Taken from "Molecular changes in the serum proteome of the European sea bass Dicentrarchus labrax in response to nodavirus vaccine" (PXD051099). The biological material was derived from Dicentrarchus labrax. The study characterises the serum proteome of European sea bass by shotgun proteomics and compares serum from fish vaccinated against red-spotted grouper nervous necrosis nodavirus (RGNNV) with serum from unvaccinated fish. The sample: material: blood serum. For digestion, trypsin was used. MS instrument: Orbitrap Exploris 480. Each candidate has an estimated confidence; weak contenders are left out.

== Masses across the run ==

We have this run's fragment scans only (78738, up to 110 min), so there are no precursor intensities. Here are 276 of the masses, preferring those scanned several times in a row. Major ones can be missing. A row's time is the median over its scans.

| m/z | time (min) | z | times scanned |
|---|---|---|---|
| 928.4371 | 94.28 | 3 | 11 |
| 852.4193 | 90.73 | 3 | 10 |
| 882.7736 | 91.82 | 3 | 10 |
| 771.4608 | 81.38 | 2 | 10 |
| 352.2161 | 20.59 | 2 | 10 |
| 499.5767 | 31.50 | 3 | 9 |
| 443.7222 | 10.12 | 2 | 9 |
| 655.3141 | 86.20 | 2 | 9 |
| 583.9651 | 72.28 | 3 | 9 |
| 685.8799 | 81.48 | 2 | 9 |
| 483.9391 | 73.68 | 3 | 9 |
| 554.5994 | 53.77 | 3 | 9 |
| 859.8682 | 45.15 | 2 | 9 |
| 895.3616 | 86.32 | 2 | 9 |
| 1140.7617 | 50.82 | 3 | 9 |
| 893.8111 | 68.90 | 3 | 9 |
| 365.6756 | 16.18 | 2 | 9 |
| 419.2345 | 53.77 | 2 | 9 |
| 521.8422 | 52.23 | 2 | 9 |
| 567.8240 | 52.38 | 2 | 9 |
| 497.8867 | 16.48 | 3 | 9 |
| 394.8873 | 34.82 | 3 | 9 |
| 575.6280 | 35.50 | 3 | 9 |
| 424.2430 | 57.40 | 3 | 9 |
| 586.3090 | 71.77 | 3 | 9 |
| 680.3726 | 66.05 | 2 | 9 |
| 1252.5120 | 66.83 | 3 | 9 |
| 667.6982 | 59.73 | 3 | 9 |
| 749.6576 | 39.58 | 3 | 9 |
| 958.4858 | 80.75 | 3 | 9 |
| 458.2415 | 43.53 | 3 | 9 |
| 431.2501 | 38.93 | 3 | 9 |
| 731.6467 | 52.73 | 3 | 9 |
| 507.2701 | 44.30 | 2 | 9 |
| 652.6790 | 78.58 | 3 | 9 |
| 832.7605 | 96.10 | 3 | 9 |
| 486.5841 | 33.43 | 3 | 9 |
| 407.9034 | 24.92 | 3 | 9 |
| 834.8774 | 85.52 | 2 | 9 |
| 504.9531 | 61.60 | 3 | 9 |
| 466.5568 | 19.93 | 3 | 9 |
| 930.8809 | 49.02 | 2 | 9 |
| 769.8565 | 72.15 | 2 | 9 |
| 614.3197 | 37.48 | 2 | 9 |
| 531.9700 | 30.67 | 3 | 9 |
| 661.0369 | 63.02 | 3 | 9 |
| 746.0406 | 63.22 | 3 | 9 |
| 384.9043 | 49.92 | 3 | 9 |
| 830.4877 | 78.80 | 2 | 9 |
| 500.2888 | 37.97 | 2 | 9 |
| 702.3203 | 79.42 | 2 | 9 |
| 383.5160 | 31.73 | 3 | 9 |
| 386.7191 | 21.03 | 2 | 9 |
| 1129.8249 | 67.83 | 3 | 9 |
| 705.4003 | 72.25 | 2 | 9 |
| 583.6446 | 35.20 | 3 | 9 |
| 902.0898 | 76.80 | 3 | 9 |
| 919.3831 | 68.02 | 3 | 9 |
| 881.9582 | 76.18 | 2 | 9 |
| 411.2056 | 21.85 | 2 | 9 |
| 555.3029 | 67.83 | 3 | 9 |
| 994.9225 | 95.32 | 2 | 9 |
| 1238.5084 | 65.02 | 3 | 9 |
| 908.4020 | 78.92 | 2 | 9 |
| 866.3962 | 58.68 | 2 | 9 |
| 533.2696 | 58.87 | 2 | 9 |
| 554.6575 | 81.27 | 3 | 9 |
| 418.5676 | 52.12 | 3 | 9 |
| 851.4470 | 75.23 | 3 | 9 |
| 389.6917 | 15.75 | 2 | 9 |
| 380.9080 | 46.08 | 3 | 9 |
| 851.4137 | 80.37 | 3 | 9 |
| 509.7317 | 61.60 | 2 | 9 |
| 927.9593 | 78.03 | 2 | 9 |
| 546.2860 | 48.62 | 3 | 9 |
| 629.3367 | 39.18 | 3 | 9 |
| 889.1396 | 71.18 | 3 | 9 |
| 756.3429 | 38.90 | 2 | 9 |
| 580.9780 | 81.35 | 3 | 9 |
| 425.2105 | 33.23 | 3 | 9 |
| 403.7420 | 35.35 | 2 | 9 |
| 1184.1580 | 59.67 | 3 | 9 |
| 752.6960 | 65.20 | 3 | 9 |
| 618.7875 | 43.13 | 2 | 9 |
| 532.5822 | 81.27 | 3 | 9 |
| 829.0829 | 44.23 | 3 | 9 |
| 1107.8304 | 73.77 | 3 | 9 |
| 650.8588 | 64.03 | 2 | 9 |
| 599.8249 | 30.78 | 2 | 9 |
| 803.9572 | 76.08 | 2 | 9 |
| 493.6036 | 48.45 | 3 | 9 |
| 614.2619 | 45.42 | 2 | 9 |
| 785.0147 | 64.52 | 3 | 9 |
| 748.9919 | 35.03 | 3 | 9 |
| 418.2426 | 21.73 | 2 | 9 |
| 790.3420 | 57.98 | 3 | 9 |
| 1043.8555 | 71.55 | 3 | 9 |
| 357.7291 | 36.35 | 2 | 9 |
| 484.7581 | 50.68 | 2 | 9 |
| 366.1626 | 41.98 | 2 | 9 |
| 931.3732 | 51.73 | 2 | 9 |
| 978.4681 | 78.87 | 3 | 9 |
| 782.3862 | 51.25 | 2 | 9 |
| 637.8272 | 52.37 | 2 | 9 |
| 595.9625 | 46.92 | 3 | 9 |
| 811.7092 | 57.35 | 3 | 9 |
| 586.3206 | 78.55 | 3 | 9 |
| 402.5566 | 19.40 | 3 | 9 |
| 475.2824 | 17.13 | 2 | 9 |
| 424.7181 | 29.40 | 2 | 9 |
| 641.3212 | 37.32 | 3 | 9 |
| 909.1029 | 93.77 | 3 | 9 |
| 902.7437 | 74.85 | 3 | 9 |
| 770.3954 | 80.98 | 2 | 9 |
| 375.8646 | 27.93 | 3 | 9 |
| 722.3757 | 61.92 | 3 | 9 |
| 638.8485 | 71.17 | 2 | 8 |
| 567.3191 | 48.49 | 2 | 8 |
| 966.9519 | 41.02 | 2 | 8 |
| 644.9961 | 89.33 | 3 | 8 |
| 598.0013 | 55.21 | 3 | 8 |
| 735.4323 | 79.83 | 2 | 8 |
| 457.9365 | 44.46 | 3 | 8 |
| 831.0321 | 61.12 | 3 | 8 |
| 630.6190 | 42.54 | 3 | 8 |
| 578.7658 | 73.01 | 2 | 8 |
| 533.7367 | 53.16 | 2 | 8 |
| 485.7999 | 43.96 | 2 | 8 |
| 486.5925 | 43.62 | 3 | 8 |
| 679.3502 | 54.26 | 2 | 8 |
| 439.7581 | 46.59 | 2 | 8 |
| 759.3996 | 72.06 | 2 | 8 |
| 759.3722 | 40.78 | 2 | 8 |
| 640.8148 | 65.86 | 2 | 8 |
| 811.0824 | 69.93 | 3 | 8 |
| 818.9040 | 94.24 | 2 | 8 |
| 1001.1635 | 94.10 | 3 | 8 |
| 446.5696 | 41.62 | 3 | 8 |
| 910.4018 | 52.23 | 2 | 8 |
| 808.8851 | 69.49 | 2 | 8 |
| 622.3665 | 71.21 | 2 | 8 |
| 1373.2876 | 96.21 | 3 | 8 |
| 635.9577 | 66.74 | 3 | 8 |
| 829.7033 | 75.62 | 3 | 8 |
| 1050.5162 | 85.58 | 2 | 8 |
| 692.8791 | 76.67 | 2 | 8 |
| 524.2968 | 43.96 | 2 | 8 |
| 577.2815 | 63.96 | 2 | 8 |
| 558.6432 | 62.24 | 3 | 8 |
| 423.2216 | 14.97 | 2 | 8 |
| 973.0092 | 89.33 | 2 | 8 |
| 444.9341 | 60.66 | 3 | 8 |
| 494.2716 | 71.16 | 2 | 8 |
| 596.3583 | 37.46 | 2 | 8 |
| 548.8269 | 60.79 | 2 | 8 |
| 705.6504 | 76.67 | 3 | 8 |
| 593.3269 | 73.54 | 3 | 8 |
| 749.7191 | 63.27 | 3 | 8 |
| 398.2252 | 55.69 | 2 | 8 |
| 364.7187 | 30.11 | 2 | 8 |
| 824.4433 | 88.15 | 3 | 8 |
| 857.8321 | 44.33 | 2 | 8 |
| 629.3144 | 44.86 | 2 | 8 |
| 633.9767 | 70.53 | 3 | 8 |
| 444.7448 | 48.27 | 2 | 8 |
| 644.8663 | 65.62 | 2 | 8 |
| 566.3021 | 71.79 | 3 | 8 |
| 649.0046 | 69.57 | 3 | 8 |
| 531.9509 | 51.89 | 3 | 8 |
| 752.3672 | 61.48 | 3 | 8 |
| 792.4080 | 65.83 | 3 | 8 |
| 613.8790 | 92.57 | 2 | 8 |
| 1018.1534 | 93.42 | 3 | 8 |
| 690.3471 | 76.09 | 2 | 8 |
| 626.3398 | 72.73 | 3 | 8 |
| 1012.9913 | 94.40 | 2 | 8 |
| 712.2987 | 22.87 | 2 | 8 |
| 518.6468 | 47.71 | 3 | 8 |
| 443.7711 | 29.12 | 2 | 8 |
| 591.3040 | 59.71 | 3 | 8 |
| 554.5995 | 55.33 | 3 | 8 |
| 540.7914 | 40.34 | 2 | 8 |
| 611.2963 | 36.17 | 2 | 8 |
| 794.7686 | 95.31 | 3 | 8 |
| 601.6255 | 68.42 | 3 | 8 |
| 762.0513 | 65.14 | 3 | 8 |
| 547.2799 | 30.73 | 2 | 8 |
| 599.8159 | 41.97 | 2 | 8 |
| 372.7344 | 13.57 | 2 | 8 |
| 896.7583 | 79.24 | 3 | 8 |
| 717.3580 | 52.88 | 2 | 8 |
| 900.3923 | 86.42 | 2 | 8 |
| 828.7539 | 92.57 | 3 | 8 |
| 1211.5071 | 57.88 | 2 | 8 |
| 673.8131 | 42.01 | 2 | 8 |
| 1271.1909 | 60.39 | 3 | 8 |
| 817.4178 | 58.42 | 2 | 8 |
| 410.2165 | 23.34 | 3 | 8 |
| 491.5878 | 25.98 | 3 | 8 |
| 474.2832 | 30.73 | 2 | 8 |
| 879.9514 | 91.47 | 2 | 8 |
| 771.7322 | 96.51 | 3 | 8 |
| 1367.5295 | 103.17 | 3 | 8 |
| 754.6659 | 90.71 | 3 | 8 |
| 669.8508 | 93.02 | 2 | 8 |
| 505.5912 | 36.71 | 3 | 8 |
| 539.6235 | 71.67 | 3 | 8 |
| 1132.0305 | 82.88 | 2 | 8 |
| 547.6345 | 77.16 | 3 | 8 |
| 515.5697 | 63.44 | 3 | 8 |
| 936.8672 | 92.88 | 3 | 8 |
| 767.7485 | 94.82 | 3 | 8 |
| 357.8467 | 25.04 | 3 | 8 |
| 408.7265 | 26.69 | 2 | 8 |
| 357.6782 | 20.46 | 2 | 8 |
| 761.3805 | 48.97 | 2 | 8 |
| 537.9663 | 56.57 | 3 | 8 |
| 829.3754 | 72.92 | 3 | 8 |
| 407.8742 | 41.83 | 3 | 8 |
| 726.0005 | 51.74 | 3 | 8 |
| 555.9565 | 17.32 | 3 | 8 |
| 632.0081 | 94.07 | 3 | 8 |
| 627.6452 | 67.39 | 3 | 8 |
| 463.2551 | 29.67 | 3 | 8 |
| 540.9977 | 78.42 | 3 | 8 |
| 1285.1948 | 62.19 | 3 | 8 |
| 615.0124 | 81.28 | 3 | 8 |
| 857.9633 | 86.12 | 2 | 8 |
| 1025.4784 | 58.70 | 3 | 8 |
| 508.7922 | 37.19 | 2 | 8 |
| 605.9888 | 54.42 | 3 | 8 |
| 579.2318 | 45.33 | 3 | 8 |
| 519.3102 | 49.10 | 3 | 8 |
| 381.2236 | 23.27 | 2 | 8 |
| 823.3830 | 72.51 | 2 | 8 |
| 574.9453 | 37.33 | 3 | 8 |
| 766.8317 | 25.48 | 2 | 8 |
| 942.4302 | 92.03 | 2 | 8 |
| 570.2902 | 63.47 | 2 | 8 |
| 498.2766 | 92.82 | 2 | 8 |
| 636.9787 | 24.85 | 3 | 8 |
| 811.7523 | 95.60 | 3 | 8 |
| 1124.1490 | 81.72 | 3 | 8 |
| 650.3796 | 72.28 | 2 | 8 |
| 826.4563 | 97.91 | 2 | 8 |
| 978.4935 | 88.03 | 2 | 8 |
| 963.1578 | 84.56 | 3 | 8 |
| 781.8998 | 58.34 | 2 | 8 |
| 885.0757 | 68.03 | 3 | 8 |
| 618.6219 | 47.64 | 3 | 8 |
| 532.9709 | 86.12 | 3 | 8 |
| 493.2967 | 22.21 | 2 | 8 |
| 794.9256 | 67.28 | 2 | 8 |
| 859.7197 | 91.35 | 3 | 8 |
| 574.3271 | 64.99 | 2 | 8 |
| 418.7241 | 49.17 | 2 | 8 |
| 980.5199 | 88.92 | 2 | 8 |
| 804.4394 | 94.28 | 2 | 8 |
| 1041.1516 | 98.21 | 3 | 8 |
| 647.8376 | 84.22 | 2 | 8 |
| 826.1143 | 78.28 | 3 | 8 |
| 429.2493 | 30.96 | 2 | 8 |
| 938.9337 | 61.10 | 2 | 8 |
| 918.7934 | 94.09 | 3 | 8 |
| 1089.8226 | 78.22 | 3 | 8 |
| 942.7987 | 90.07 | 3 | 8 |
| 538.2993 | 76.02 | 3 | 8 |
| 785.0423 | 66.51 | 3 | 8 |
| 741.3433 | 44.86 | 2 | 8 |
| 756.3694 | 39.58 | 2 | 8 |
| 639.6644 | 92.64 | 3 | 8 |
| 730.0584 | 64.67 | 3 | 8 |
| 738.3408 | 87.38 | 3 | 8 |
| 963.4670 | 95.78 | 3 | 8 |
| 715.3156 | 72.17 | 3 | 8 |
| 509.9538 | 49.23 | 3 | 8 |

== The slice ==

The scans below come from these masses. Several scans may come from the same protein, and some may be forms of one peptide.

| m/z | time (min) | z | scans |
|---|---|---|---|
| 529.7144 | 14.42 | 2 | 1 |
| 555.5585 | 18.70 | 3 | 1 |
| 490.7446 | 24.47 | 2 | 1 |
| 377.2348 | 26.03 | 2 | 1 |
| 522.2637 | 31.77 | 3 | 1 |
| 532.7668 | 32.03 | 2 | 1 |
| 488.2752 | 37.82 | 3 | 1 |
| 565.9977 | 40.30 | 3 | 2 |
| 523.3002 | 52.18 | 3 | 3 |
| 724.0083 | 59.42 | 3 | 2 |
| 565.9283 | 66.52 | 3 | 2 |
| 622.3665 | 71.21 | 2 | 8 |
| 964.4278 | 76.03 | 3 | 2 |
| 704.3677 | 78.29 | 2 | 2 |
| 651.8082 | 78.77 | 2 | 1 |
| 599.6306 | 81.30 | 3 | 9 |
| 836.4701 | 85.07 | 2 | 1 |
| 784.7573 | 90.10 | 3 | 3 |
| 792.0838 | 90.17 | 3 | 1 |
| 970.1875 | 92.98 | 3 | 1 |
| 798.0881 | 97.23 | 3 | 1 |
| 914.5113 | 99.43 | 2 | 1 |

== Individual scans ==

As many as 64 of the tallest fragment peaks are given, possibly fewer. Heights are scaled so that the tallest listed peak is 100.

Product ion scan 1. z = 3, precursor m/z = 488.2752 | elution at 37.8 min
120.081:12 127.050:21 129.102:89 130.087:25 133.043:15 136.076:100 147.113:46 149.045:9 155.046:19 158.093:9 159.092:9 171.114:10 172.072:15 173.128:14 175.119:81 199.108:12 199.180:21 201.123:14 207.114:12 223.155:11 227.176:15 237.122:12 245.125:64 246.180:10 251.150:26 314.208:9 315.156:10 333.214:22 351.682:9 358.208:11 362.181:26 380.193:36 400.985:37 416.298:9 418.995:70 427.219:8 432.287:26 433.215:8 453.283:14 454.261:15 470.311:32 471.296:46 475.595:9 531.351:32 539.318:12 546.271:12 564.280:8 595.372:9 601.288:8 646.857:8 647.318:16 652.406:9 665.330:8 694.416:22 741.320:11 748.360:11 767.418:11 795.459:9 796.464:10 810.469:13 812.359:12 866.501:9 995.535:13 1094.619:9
Fragment assignments: 147.113 [y1 +K], 129.102 [y1-H2O], 130.087 [y1-NH3], 133.043 [a1]
Suggested sequence: C[Carbamidomethyl]NLMVLKDTLKK
Confidence: doubtful, 30%
Source protein: 72 kDa type IV collagenase (mmp2, A0A8C4DHJ8), if the peptide is right

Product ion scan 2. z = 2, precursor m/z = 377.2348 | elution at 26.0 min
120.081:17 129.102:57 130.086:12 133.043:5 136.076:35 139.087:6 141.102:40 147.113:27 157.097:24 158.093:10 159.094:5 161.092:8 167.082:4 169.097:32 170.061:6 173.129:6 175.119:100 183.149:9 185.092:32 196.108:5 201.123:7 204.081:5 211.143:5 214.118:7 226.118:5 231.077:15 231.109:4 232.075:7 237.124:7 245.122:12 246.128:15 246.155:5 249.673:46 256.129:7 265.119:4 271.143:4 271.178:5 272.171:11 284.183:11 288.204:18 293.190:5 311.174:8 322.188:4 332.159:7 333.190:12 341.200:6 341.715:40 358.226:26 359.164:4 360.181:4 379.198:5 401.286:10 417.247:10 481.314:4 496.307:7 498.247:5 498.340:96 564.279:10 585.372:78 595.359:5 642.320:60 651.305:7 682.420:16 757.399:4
Fragment assignments: 175.119 [y1 +R], 288.204 [y2 +I], 401.286 [y3 +I], 498.340 [y4 +P], 249.673 [y4 2+], 585.372 [y5 +S], 293.190 [y5 2+], 682.420 [y6 +P], 341.715 [y6 2+], 169.097 [b2 +AP], 256.129 [b3 +S], 158.093 [y1-NH3], 271.178 [y2-NH3], 481.314 [y4-NH3], 284.183 [y5-H2O 2+], 141.102 [a2], 157.097 [PS-CO internal], 167.082 [PS-H2O internal], 183.149 [PI-CO internal], 185.092 [PS internal], 211.143 [PI internal]
Suggested sequence: APSPIIR
Confidence: confident, 99%
Source protein: 72 kDa type IV collagenase (mmp2, A0A8C4DHJ8)

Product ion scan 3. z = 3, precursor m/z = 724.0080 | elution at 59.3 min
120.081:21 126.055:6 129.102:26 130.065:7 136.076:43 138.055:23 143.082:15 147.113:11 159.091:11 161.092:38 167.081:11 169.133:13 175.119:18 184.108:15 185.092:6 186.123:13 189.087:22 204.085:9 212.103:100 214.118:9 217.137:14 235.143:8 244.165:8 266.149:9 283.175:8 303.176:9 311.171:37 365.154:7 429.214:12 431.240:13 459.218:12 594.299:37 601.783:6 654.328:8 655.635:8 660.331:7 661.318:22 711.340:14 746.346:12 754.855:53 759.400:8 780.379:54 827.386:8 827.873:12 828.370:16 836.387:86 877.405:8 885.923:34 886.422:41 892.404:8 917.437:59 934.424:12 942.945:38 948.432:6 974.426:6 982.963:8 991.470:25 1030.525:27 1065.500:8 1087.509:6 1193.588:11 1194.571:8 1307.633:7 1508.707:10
Fragment assignments: 175.119 [y1 +R], 303.176 [y2 +Q], 431.240 [y3 +Q], 594.299 [y4 +Y], 780.379 [y5 +W], 917.437 [y6 +H], 459.218 [y6 2+], 1030.525 [y7 +L], 1193.588 [y8 +Y], 1307.633 [y9 +N], 711.340 [y10 2+ +N], 1508.707 [y11 +S], 754.855 [y11 2+], 836.387 [y12 2+ +Y], 885.923 [y13 2+ +V], 942.945 [y14 2+ +N], 991.470 [y15 2+ +P], 661.318 [y15 3+], 189.087 [b2 +TS], 934.424 [b15 2+], 746.346 [y11-NH3 2+], 827.386 [y12-H2O 2+], 827.873 [y12-NH3 2+], 877.405 [y13-NH3 2+], 982.963 [y15-NH3 2+], 161.092 [a2], 167.081 [SP-H2O internal], 184.108 [PN-CO internal], 185.092 [SP internal], 186.123 [NV-CO internal], 212.103 [PN internal], 214.118 [NV internal], 311.171 [PNV internal], 136.076 [imm Y], 159.091 [imm W], 828.370 [y12-NH3 2+ 13C], 886.422 [y13 2+ 13C]
Suggested sequence: TSPNVYSNNYLHWYQQR
Confidence: leaning, 75%

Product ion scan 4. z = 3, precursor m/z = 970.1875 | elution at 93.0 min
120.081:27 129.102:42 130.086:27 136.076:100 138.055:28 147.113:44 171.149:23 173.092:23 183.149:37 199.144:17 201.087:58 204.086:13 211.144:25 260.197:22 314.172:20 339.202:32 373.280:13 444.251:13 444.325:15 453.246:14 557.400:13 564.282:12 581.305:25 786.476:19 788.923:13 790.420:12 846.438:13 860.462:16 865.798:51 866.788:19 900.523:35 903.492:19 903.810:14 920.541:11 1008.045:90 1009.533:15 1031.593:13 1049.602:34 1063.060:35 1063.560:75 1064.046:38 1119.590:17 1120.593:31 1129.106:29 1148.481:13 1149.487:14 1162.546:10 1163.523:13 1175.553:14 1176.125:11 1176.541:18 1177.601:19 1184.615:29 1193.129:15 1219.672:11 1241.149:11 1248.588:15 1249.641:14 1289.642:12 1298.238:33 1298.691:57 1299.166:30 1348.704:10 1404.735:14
Fragment assignments: 147.113 [y1 +K], 1120.593 [y9], 1219.672 [y10 +V], 788.923 [y13 2+ +QTQ], 846.438 [y14 2+ +D], 1008.045 [y17 2+ +PLL], 1129.106 [y19 2+ +NQ], 1193.129 [y20 2+ +Q], 865.798 [y22 3+ +PL], 903.492 [y23 3+ +L], 201.087 [b2 +AE], 314.172 [b3 +L], 129.102 [y1-H2O], 130.086 [y1-NH3], 1063.060 [y18-H2O 2+], 1063.560 [y18-NH3 2+], 1184.615 [y20-NH3 2+], 1241.149 [y21-NH3 2+], 173.092 [a2], 339.202 [PLQ internal], 453.246 [PLQN internal], 581.305 [PLQNQ internal], 120.081 [imm F]
Suggested sequence: AELPLQNQPLLDQTQVEFIREAVEK
Confidence: fairly confident, 90%
Source protein: Cholesteryl ester transfer protein (cetp, A0A8P4K1R6)

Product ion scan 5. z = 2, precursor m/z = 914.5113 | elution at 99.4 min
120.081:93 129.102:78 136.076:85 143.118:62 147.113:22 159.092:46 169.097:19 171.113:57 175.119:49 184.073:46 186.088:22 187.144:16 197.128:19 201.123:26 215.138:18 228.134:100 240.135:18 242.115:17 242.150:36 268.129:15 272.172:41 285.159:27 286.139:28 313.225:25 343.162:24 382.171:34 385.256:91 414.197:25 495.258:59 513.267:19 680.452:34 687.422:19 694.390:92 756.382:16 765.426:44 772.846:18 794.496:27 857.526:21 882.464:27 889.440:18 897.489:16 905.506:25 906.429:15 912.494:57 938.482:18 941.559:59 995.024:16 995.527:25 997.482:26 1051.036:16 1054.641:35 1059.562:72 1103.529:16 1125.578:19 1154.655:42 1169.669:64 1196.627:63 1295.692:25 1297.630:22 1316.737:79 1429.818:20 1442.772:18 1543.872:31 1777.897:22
Fragment assignments: 175.119 [y1 +R], 272.172 [y2 +P], 385.256 [y3 +L], 680.452 [y6 +PVV], 794.496 [y7 +N], 941.559 [y8 +F], 1054.641 [y9 +I], 1169.669 [y10 +D], 1316.737 [y11 +F], 1429.818 [y12 +L], 1543.872 [y13 +N], 186.088 [b2 +QG], 285.159 [b3 +V], 268.129 [b3-NH3], 382.171 [b4-NH3], 495.258 [b5-NH3], 905.506 [prec-H2O 2+], 120.081 [imm F]
Suggested sequence: QGVNLFDIFNPVVLPR
Confidence: confident, 99%
Source protein: Cholesteryl ester transfer protein (cetp, A0A8P4K1R6)

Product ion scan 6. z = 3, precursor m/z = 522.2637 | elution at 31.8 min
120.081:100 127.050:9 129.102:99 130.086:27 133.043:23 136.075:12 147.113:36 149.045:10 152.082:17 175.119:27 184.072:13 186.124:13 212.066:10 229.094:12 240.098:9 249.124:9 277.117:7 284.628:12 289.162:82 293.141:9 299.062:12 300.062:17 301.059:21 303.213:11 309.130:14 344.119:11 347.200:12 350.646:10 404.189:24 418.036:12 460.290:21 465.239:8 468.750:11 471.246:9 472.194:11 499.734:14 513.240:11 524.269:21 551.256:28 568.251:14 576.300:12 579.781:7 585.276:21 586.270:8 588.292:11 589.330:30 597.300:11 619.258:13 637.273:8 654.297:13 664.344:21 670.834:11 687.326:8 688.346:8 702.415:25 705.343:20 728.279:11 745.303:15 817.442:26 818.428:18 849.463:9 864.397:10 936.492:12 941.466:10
Fragment assignments: 147.113 [y1 +K], 576.300 [y5], 705.343 [y6 +E], 818.428 [y7 +L], 465.239 [y11 3+], 309.130 [b3 +GNH], 472.194 [b4 +Y], 619.258 [b5 +F], 129.102 [y1-H2O], 130.086 [y1-NH3], 687.326 [y6-H2O], 688.346 [y11-H2O 2+], 120.081 [imm F], 136.075 [imm Y]
Suggested sequence: GNHYFKLEDNSLK
Confidence: confident, 99%
Source protein: 72 kDa type IV collagenase (mmp2, A0A8C4DHJ8)

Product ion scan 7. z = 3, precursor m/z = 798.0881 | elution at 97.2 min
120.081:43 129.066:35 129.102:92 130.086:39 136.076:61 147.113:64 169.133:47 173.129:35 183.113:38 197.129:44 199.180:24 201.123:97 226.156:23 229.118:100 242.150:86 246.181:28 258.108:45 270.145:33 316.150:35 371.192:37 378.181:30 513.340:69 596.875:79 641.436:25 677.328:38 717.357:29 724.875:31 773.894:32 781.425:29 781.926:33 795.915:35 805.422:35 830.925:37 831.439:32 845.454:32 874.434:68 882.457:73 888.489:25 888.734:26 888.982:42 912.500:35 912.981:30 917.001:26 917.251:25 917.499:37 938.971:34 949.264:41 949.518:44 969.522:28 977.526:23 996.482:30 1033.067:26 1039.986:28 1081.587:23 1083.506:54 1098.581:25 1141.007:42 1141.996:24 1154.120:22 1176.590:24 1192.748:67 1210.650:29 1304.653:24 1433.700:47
Fragment assignments: 147.113 [y1 +K], 1081.587 [y9], 882.457 [y15 2+], 201.123 [b2 +LS], 129.102 [y1-H2O], 130.086 [y1-NH3], 183.113 [b2-H2O], 270.145 [b3-H2O], 173.129 [a2], 120.081 [imm F]
Suggested sequence: LSSLDLPTDLQQIDAAFNFRK
Confidence: tentative, 60%
Source protein: 72 kDa type IV collagenase (mmp2, A0A8C4DHJ8), if the peptide is right
Likely also present: IDSSDESNIEQEEIKAEVC[Carbamidomethyl]AK, 3+, precursor 798.70. Ions: 229.118 [b2], 316.150 [b3], 378.181 [y3], 677.328 [y6], 805.422 [y7], 1176.590 [y10], 1304.653 [y11], 1433.700 [y12]

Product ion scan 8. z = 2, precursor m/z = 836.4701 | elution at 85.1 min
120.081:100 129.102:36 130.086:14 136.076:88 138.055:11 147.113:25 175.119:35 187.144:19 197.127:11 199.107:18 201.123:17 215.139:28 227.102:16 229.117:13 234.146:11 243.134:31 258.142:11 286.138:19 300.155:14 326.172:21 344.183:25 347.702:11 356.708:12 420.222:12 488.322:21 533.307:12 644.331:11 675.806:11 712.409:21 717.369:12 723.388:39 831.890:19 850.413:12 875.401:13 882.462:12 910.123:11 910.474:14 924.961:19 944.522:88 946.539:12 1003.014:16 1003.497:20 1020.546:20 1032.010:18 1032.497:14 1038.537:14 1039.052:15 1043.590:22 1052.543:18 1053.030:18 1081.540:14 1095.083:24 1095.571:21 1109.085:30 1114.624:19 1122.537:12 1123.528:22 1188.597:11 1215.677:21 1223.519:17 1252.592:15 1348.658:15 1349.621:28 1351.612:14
Fragment assignments: 147.113 [y1 +K], 234.146 [y2 +S], 420.222 [y3 +W], 533.307 [y4 +L], 944.522 [y8], 1043.590 [y9 +V], 1114.624 [y10 +A], 1215.677 [y11 +T], 243.134 [b2 +LE], 344.183 [b3 +T], 129.102 [y1-H2O], 130.086 [y1-NH3], 326.172 [b3-H2O], 215.139 [a2]
Suggested sequence: LETLTAVPNSLLWSK
Confidence: confident, 99%
Source protein: Potassium channel tetramerisation domain containing 12.2 (A0A8C4IH18)

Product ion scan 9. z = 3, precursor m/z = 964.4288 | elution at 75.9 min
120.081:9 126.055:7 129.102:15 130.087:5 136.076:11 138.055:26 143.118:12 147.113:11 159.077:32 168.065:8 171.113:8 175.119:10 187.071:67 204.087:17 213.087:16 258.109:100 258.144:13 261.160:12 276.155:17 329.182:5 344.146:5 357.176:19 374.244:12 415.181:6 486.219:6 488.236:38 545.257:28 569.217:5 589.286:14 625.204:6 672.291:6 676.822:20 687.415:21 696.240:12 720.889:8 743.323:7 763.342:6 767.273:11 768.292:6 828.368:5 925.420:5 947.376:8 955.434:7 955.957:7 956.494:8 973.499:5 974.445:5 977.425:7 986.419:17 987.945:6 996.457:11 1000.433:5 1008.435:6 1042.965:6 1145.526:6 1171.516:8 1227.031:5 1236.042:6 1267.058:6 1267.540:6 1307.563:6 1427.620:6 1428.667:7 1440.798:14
Fragment assignments: no assignments
Suggested sequence: no reliable match

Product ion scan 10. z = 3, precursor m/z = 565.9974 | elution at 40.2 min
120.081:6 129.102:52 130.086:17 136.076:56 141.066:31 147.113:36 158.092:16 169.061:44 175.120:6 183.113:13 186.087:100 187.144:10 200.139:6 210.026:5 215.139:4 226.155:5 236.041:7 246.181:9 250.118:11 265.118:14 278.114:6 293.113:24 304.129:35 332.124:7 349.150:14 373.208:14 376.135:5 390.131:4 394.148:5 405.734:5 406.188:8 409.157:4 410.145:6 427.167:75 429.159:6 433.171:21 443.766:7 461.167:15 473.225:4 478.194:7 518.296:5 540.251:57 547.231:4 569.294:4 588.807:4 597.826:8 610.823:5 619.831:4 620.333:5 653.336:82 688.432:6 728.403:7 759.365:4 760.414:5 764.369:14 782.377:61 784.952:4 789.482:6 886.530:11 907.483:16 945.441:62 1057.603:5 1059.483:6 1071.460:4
Fragment assignments: 147.113 [y1 +K], 246.181 [y2 +V], 688.432 [y6], 789.482 [y7 +T], 886.530 [y8 +P], 443.766 [y8 2+], 1057.603 [y10 +GN], 597.826 [y11 2+ +H], 405.734 [b7 2+], 619.831 [b11 2+], 129.102 [y1-H2O], 130.086 [y1-NH3], 610.823 [b11-H2O 2+], 120.081 [imm F], 620.333 [b11 2+ 13C]
Suggested sequence: KLFLHGNPTETIVVK
Confidence: fairly confident, 90%
Source protein: Cholesteryl ester transfer protein (cetp, A0A8P4K1R6)

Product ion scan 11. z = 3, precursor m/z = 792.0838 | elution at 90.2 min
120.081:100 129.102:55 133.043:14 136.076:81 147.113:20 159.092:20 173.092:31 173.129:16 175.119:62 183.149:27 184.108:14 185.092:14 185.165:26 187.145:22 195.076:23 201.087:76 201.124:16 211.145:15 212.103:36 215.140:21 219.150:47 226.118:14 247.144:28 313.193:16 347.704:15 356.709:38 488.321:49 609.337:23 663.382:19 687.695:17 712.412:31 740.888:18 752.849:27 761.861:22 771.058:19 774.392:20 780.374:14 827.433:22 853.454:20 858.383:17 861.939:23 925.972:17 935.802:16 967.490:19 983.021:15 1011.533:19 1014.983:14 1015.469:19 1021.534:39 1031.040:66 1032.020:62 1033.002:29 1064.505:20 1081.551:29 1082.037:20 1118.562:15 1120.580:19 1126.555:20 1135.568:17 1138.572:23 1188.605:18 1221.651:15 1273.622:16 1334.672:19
Fragment assignments: 175.119 [y1 +R], 663.382 [y5], 740.888 [y12 2+], 861.939 [y14 2+ +NQ], 925.972 [y15 2+ +Q], 1031.040 [y17 2+ +PL], 687.695 [y17 3+], 201.087 [b2 +AE], 173.092 [a2], 120.081 [imm F]
Suggested sequence: AELPLQNQPLLDQTQVEFIR and a sodium ion in place of a proton (+21.982 Da), position not fixed by the fragments
Confidence: tentative, 40%
Source protein: Cholesteryl ester transfer protein (cetp, A0A8P4K1R6), if the peptide is right

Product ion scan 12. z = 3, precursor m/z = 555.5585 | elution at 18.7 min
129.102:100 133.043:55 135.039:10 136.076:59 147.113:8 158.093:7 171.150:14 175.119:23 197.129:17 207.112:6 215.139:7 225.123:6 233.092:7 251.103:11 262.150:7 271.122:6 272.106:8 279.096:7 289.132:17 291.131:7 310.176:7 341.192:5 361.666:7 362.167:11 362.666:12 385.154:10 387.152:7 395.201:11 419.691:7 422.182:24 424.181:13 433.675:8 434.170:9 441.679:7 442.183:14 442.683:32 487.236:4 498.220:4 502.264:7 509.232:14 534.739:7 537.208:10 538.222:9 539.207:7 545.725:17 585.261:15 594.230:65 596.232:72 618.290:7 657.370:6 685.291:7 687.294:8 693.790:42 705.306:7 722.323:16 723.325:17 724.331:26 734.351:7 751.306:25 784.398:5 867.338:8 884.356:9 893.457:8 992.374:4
Fragment assignments: 175.119 [y1 +R], 395.201 [y3 +GY], 419.691 [y7 2+], 534.739 [y9 2+ +TE], 585.261 [y10 2+ +T], 693.790 [y12 2+ +GC[Carbamidomethyl]], 751.306 [y13 2+ +D], 279.096 [b2 +YD], 158.093 [y1-NH3], 251.103 [a2], 133.043 [imm C(cam)], 136.076 [imm Y]
Suggested sequence: YDGC[Carbamidomethyl]TTEGRDDGYR
Confidence: confident, 99%
Source protein: 72 kDa type IV collagenase (mmp2, A0A8C4DHJ8)

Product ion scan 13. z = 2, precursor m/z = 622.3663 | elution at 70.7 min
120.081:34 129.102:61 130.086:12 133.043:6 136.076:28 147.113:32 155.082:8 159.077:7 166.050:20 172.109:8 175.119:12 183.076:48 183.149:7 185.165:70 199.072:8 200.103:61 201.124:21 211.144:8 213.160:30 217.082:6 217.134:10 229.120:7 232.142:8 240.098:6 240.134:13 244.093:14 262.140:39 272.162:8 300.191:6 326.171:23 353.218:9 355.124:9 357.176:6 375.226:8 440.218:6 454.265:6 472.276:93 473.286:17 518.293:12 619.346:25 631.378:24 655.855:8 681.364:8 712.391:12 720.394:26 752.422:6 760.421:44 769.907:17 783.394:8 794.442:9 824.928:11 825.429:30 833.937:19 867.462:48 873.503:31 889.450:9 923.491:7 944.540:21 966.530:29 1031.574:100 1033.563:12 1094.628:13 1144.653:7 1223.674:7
Fragment assignments: 175.119 [y1 +R], 518.293 [y4 +EIT], 631.378 [y5 +I], 760.421 [y6 +E], 873.503 [y7 +L], 944.540 [y8 +A], 1031.574 [y9 +S], 1144.653 [y10 +L], 213.160 [b2 +VL], 300.191 [b3 +S], 353.218 [b4-H2O], 185.165 [a2], 272.162 [LSA internal]
Suggested sequence: VLSALEIEITR
Confidence: confident, 99%
Source protein: Cholesteryl ester transfer protein (cetp, A0A8P4K1R6)

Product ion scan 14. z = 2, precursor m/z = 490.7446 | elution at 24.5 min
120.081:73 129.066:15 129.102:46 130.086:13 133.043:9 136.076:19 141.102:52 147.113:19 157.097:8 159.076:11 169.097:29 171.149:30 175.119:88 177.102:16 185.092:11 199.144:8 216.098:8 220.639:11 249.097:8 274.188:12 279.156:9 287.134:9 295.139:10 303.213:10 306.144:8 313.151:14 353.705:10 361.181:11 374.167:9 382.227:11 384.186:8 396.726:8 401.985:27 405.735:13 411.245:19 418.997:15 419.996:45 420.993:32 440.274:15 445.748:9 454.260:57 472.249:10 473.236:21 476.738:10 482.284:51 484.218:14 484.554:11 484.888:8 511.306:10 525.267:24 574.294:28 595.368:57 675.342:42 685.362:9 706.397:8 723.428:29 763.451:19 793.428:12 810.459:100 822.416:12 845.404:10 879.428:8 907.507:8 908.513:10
Fragment assignments: 175.119 [y1 +R], 274.188 [y2 +V], 574.294 [y5 +GDQ], 675.342 [y6 +T], 822.416 [y7 +F], 879.428 [y8 +G], 159.076 [b2 +TG], 306.144 [b3 +F], 120.081 [imm F]
Suggested sequence: TGFTGDQVR
Confidence: confident, 99%
Source protein: Thrombospondin 4a (A0A8P4KJM8)

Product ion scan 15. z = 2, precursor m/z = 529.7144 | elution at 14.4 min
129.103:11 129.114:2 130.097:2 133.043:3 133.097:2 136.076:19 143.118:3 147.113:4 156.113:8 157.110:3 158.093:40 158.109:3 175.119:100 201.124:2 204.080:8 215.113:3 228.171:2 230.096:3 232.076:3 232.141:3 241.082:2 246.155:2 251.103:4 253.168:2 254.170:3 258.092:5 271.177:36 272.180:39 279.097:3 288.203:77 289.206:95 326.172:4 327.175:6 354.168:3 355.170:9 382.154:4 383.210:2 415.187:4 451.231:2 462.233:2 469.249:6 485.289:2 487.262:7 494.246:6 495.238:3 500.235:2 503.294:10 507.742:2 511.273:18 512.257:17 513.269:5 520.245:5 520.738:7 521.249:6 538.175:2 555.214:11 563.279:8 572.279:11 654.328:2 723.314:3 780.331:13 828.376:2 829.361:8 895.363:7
Fragment assignments: 175.119 [y1 +R], 232.141 [y2 +G], 462.233 [y4 +TE], 563.279 [y5 +T], 723.314 [y6 +C[Carbamidomethyl]], 780.331 [y7 +G], 895.363 [y8 +D], 279.097 [b2 +YD], 157.110 [y1-H2O], 158.093 [y1-NH3], 215.113 [y2-NH3], 382.154 [y7-NH3 2+], 251.103 [a2], 129.114 [imm R], 133.043 [imm C(cam)], 136.076 [imm Y]
Suggested sequence: YDGC[Carbamidomethyl]TTEGR
Confidence: confident, 99%
Source protein: 72 kDa type IV collagenase (mmp2, A0A8C4DHJ8)

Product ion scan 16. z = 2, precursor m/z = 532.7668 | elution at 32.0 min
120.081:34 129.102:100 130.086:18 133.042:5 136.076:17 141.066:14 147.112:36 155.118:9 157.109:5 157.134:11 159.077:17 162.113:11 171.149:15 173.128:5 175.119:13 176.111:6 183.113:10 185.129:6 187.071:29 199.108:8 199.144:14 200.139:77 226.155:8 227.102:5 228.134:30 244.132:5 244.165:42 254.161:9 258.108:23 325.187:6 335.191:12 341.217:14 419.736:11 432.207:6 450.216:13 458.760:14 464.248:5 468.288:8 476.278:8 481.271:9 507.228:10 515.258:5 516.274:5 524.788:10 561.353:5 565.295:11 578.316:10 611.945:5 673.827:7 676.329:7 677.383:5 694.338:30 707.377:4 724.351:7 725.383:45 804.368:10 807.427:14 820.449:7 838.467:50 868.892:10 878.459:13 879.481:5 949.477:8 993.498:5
Fragment assignments: 147.112 [y1 +K], 244.165 [y2 +P], 464.248 [y4 +GY], 565.295 [y5 +T], 694.338 [y6 +E], 807.427 [y7 +L], 878.459 [y8 +A], 187.071 [b2 +AD], 258.108 [b3 +A], 129.102 [y1-H2O], 130.086 [y1-NH3], 226.155 [y2-H2O], 676.329 [y6-H2O], 159.077 [a2], 136.076 [imm Y]
Suggested sequence: ADALETGYPK
Confidence: confident, 99%
Source protein: 72 kDa type IV collagenase (mmp2, A0A8C4DHJ8)
Likely also present: NLLFKDSTK, 2+, precursor 533.30. Ions: 228.134 [b2], 335.191 [y3], 341.217 [b3], 450.216 [y4], 578.316 [y5], 725.383 [y6], 838.467 [y7]

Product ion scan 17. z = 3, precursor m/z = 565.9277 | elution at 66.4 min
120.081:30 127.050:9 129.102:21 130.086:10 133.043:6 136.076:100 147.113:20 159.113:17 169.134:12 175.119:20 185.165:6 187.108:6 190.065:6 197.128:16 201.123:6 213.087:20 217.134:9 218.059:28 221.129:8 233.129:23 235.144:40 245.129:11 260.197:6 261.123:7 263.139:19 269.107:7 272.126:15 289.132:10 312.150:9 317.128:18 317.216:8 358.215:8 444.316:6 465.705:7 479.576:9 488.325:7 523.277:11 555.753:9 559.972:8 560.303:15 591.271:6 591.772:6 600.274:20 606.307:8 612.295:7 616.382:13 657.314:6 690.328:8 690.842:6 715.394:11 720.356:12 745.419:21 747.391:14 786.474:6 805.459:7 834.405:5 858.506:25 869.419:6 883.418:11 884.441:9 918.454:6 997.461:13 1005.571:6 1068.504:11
Fragment assignments: 175.119 [y1 +R], 606.307 [y4 +FFH], 720.356 [y5 +N], 883.418 [y6 +Y], 997.461 [y7 +N], 1068.504 [y8 +A], 690.328 [y11 2+ +PDV], 218.059 [b2 +C[Carbamidomethyl]G], 317.128 [b3 +V], 133.043 [a1], 190.065 [a2], 289.132 [a3], 120.081 [imm F], 136.076 [imm Y]
Suggested sequence: C[Carbamidomethyl]GVPDVANYNFFHR
Confidence: confident, 99%
Source protein: 72 kDa type IV collagenase (mmp2, A0A8C4DHJ8)

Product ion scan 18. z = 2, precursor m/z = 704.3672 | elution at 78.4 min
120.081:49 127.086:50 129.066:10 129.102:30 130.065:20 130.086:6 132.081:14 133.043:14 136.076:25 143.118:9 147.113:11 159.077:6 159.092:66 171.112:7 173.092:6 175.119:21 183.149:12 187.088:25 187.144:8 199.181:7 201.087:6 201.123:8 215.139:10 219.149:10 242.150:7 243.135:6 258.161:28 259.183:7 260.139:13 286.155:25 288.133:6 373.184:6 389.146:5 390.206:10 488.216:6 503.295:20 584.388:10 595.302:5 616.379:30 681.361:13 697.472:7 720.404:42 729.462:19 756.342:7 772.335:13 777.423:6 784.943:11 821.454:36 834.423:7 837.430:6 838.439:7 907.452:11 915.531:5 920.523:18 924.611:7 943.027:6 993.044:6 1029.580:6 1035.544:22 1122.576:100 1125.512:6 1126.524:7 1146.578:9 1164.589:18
Fragment assignments: 175.119 [y1 +R], 720.404 [y6], 821.454 [y7 +T], 920.523 [y8 +V], 1035.544 [y9 +D], 1122.576 [y10 +S], 286.155 [b2 +VW], 373.184 [b3 +S], 488.216 [b4 +D], 258.161 [a2], 201.123 [VT internal], 389.146 [WSD internal], 120.081 [imm F], 159.092 [imm W]
Suggested sequence: VWSDVTPLSFTR
Confidence: confident, 99%
Source protein: 72 kDa type IV collagenase (mmp2, A0A8C4DHJ8)

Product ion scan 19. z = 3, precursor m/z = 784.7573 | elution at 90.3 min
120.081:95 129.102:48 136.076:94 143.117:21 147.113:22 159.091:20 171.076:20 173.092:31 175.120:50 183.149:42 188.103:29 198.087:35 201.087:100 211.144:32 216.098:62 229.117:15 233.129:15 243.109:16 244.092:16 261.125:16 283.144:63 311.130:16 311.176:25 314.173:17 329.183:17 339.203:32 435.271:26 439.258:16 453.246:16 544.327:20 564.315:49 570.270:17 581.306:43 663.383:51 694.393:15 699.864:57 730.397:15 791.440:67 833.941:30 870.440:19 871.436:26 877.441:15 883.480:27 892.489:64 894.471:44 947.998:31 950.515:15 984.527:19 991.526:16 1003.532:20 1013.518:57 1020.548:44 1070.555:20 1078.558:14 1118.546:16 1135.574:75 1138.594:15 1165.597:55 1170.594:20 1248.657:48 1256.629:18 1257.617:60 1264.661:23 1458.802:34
Compared with scan 4, this peptide measures about 556.29 Da lighter. The peaks in common include scan 4's b2 and b3. Shifted by that mass: that scan's y9 to 564.315 (y4 here), y10 to 663.383 (y5 here).
Fragment assignments: 175.120 [y1 +R], 435.271 [y3 +FI], 564.315 [y4 +E], 663.383 [y5 +V], 791.440 [y6 +Q], 892.489 [y7 +T], 1020.548 [y8 +Q], 1135.574 [y9 +D], 1248.657 [y10 +L], 1458.802 [y12 +PL], 201.087 [b2 +AE], 314.173 [b3 +L], 894.471 [b8], 991.526 [b9 +P], 1118.546 [y9-NH3], 877.441 [b8-NH3], 173.092 [a2], 339.203 [PLQ internal], 439.258 [PLLD internal], 453.246 [PLQN internal], 581.306 [PLQNQ internal], 120.081 [imm F]
Suggested sequence: AELPLQNQPLLDQTQVEFIR
Confidence: confident, 99%
Source protein: Cholesteryl ester transfer protein (cetp, A0A8P4K1R6)
Likely also present: NTIMEVTTSLVSQYKDQLQR, 3+, precursor 785.40. Ions: 216.098 [b2], 329.183 [b3], 1078.558 [y8], 1165.597 [y9], 1264.661 [y10]

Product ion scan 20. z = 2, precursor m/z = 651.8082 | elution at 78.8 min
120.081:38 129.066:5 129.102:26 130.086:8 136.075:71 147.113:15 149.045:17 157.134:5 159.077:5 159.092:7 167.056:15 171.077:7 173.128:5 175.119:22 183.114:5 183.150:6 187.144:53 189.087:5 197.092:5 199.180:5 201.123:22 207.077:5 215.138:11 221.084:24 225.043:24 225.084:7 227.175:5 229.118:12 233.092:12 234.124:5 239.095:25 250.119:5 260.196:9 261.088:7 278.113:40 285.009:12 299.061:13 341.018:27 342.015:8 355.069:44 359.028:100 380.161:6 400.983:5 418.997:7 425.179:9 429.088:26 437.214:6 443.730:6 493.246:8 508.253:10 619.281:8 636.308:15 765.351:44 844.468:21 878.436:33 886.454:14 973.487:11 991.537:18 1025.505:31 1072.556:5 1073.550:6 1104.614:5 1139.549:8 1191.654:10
Fragment assignments: 175.119 [y1 +R], 437.214 [y3 +FD], 508.253 [y4 +A], 636.308 [y5 +Q], 765.351 [y6 +E], 878.436 [y7 +L], 1025.505 [y8 +F], 1139.549 [y9 +N], 278.113 [b2 +YN], 425.179 [b3 +F], 619.281 [y5-NH3], 261.088 [b2-NH3], 250.119 [a2], 120.081 [imm F], 136.075 [imm Y]
Suggested sequence: YNFLEQAFDR
Confidence: confident, 99%
Source protein: Potassium channel tetramerisation domain containing 12.2 (A0A8C4IH18)
Likely also present: TISTQSFSIFPFRPEAK, 3+, precursor 652.68. Ions: 147.113 [y1], 215.138 [b2], 844.468 [y7], 991.537 [y8], 1104.614 [y9], 1191.654 [y10]

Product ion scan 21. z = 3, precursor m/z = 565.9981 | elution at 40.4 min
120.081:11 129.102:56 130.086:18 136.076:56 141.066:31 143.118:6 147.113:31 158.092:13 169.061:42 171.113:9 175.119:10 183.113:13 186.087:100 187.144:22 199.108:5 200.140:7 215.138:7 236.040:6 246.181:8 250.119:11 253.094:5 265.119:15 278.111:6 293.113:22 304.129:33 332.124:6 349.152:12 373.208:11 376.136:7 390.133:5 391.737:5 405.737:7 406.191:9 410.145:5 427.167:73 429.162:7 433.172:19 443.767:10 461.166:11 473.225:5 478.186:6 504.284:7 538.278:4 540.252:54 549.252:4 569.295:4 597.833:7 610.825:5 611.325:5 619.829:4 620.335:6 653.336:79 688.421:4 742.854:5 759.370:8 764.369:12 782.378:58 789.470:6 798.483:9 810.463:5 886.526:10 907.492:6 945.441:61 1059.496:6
Same precursor as scan 10 and at about the same time. Recurring here: that scan's b11 2+, y1, y2, y6, y7, y8, y8 2+ and y11 2+.
Fragment assignments: 147.113 [y1 +K], 246.181 [y2 +V], 688.421 [y6], 789.470 [y7 +T], 886.526 [y8 +P], 443.767 [y8 2+], 597.833 [y11 2+ +HGN], 810.463 [b7], 405.737 [b7 2+], 619.829 [b11 2+], 129.102 [y1-H2O], 130.086 [y1-NH3], 610.825 [b11-H2O 2+], 611.325 [b11-NH3 2+], 120.081 [imm F], 620.335 [b11 2+ 13C]
Suggested sequence: KLFLHGNPTETIVVK
Confidence: fairly confident, 90%
Source protein: Cholesteryl ester transfer protein (cetp, A0A8P4K1R6)

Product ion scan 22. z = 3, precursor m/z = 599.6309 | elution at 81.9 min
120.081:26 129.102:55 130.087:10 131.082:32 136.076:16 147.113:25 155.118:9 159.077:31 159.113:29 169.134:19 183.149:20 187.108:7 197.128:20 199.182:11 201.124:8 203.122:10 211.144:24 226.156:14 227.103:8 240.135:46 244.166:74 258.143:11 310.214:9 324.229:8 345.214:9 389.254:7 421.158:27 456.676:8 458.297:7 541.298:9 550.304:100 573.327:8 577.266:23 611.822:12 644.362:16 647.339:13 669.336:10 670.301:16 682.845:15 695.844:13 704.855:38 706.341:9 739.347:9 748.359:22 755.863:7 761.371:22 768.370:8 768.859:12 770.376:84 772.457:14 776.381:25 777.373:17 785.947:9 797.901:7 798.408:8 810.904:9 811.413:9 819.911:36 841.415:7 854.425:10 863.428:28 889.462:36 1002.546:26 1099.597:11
Fragment assignments: no assignments
Suggested sequence: no confident match

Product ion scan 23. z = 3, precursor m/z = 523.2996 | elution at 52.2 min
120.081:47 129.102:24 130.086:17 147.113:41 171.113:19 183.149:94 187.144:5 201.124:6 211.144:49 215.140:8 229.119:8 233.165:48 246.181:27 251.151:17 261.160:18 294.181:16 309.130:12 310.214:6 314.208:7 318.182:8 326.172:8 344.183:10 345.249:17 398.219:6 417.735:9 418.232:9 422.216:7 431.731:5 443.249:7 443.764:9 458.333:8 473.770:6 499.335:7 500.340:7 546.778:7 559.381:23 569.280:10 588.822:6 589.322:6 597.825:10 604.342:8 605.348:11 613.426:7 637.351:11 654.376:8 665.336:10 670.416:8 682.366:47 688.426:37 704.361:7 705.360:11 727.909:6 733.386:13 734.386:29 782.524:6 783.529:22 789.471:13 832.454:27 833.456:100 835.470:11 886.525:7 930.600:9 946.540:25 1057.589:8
Relative to scan 10, the neutral mass is about 128.09 Da lighter. Recurring here: scan 10's y1, y2, y6, y7, y8, y8 2+, y10 and y11 2+.
Fragment assignments: 147.113 [y1 +K], 246.181 [y2 +V], 345.249 [y3 +V], 458.333 [y4 +I], 559.381 [y5 +T], 688.426 [y6 +E], 789.471 [y7 +T], 886.525 [y8 +P], 443.764 [y8 2+], 1057.589 [y10 +GN], 597.825 [y11 2+ +H], 654.376 [y12 2+ +L], 727.909 [y13 2+ +F], 261.160 [b2 +LF], 682.366 [b6], 129.102 [y1-H2O], 130.086 [y1-NH3], 670.416 [y6-H2O], 588.822 [y11-H2O 2+], 665.336 [b6-NH3], 431.731 [b8-H2O 2+], 546.778 [b10-H2O 2+], 233.165 [a2], 309.130 [HGN internal], 314.208 [TIV internal], 326.172 [ETI-H2O internal], 344.183 [ETI internal], 398.219 [FLH internal], 422.216 [LHGN internal], 443.249 [ETIV internal], 120.081 [imm F], 589.322 [y11-H2O 2+ 13C]
Suggested sequence: LFLHGNPTETIVVK
Confidence: confident, 99%
Source protein: Cholesteryl ester transfer protein (cetp, A0A8P4K1R6)

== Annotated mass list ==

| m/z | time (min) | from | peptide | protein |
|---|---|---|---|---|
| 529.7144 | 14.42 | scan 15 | YDGC[Carbamidomethyl]TTEGR | mmp2 |
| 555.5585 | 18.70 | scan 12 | YDGC[Carbamidomethyl]TTEGRDDGYR | mmp2 |
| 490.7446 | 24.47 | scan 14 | TGFTGDQVR | Thrombospondin 4a (A0A8P4KJM8) |
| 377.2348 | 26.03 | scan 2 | APSPIIR | mmp2 |
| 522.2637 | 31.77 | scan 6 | GNHYFKLEDNSLK | mmp2 |
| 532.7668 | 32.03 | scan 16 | ADALETGYPK | mmp2 |
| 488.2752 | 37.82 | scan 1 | C[Carbamidomethyl]NLMVLKDTLKK (only a guess) | mmp2, if the peptide is right |
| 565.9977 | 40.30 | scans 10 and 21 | KLFLHGNPTETIVVK | cetp |
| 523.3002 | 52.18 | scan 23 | LFLHGNPTETIVVK | cetp |
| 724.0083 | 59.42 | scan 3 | TSPNVYSNNYLHWYQQR (uncertain) | - |
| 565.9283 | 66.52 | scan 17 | C[Carbamidomethyl]GVPDVANYNFFHR | mmp2 |
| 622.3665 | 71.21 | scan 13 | VLSALEIEITR | cetp |
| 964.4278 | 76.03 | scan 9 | unknown | - |
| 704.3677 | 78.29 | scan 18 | VWSDVTPLSFTR | mmp2 |
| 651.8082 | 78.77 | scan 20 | YNFLEQAFDR | Potassium channel tetramerisation domain containing 12.2 (A0A8C4IH18) |
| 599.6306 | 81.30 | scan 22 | unknown | - |
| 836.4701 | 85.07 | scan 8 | LETLTAVPNSLLWSK | Potassium channel tetramerisation domain containing 12.2 (A0A8C4IH18) |
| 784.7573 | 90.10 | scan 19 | AELPLQNQPLLDQTQVEFIR | cetp |
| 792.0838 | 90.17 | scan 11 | AELPLQNQPLLDQTQVEFIR and a sodium ion in place of a proton (+21.982 Da), position not fixed by the fragments (only a guess) | cetp, if the peptide is right |
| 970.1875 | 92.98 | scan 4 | AELPLQNQPLLDQTQVEFIREAVEK | cetp |
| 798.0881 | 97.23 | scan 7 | LSSLDLPTDLQQIDAAFNFRK (uncertain) | mmp2, if the peptide is right |
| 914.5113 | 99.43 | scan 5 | QGVNLFDIFNPVVLPR | cetp |

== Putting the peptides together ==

- Scans 2, 6, 12, 15, 16, 17 and 18: 7 peptides of 72 kDa type IV collagenase (mmp2, A0A8C4DHJ8). These scans cover residues 30-36, 102-115, 150-161, 302-315, 547-556 and 633-645 of its 659 residues. Scans 1 and 7 may belong here too.
- Scans 4, 5, 10, 13, 19, 21 and 23: 6 peptides of Cholesteryl ester transfer protein (cetp, A0A8P4K1R6). These scans cover residues 427-466, 472-482 and 487-502 of its 528 residues. Scan 11 may belong here too.
- Scans 8 and 20: 2 peptides of Potassium channel tetramerisation domain containing 12.2 (A0A8C4IH18). These scans cover residues 33-47 and 220-229 of its 269 residues.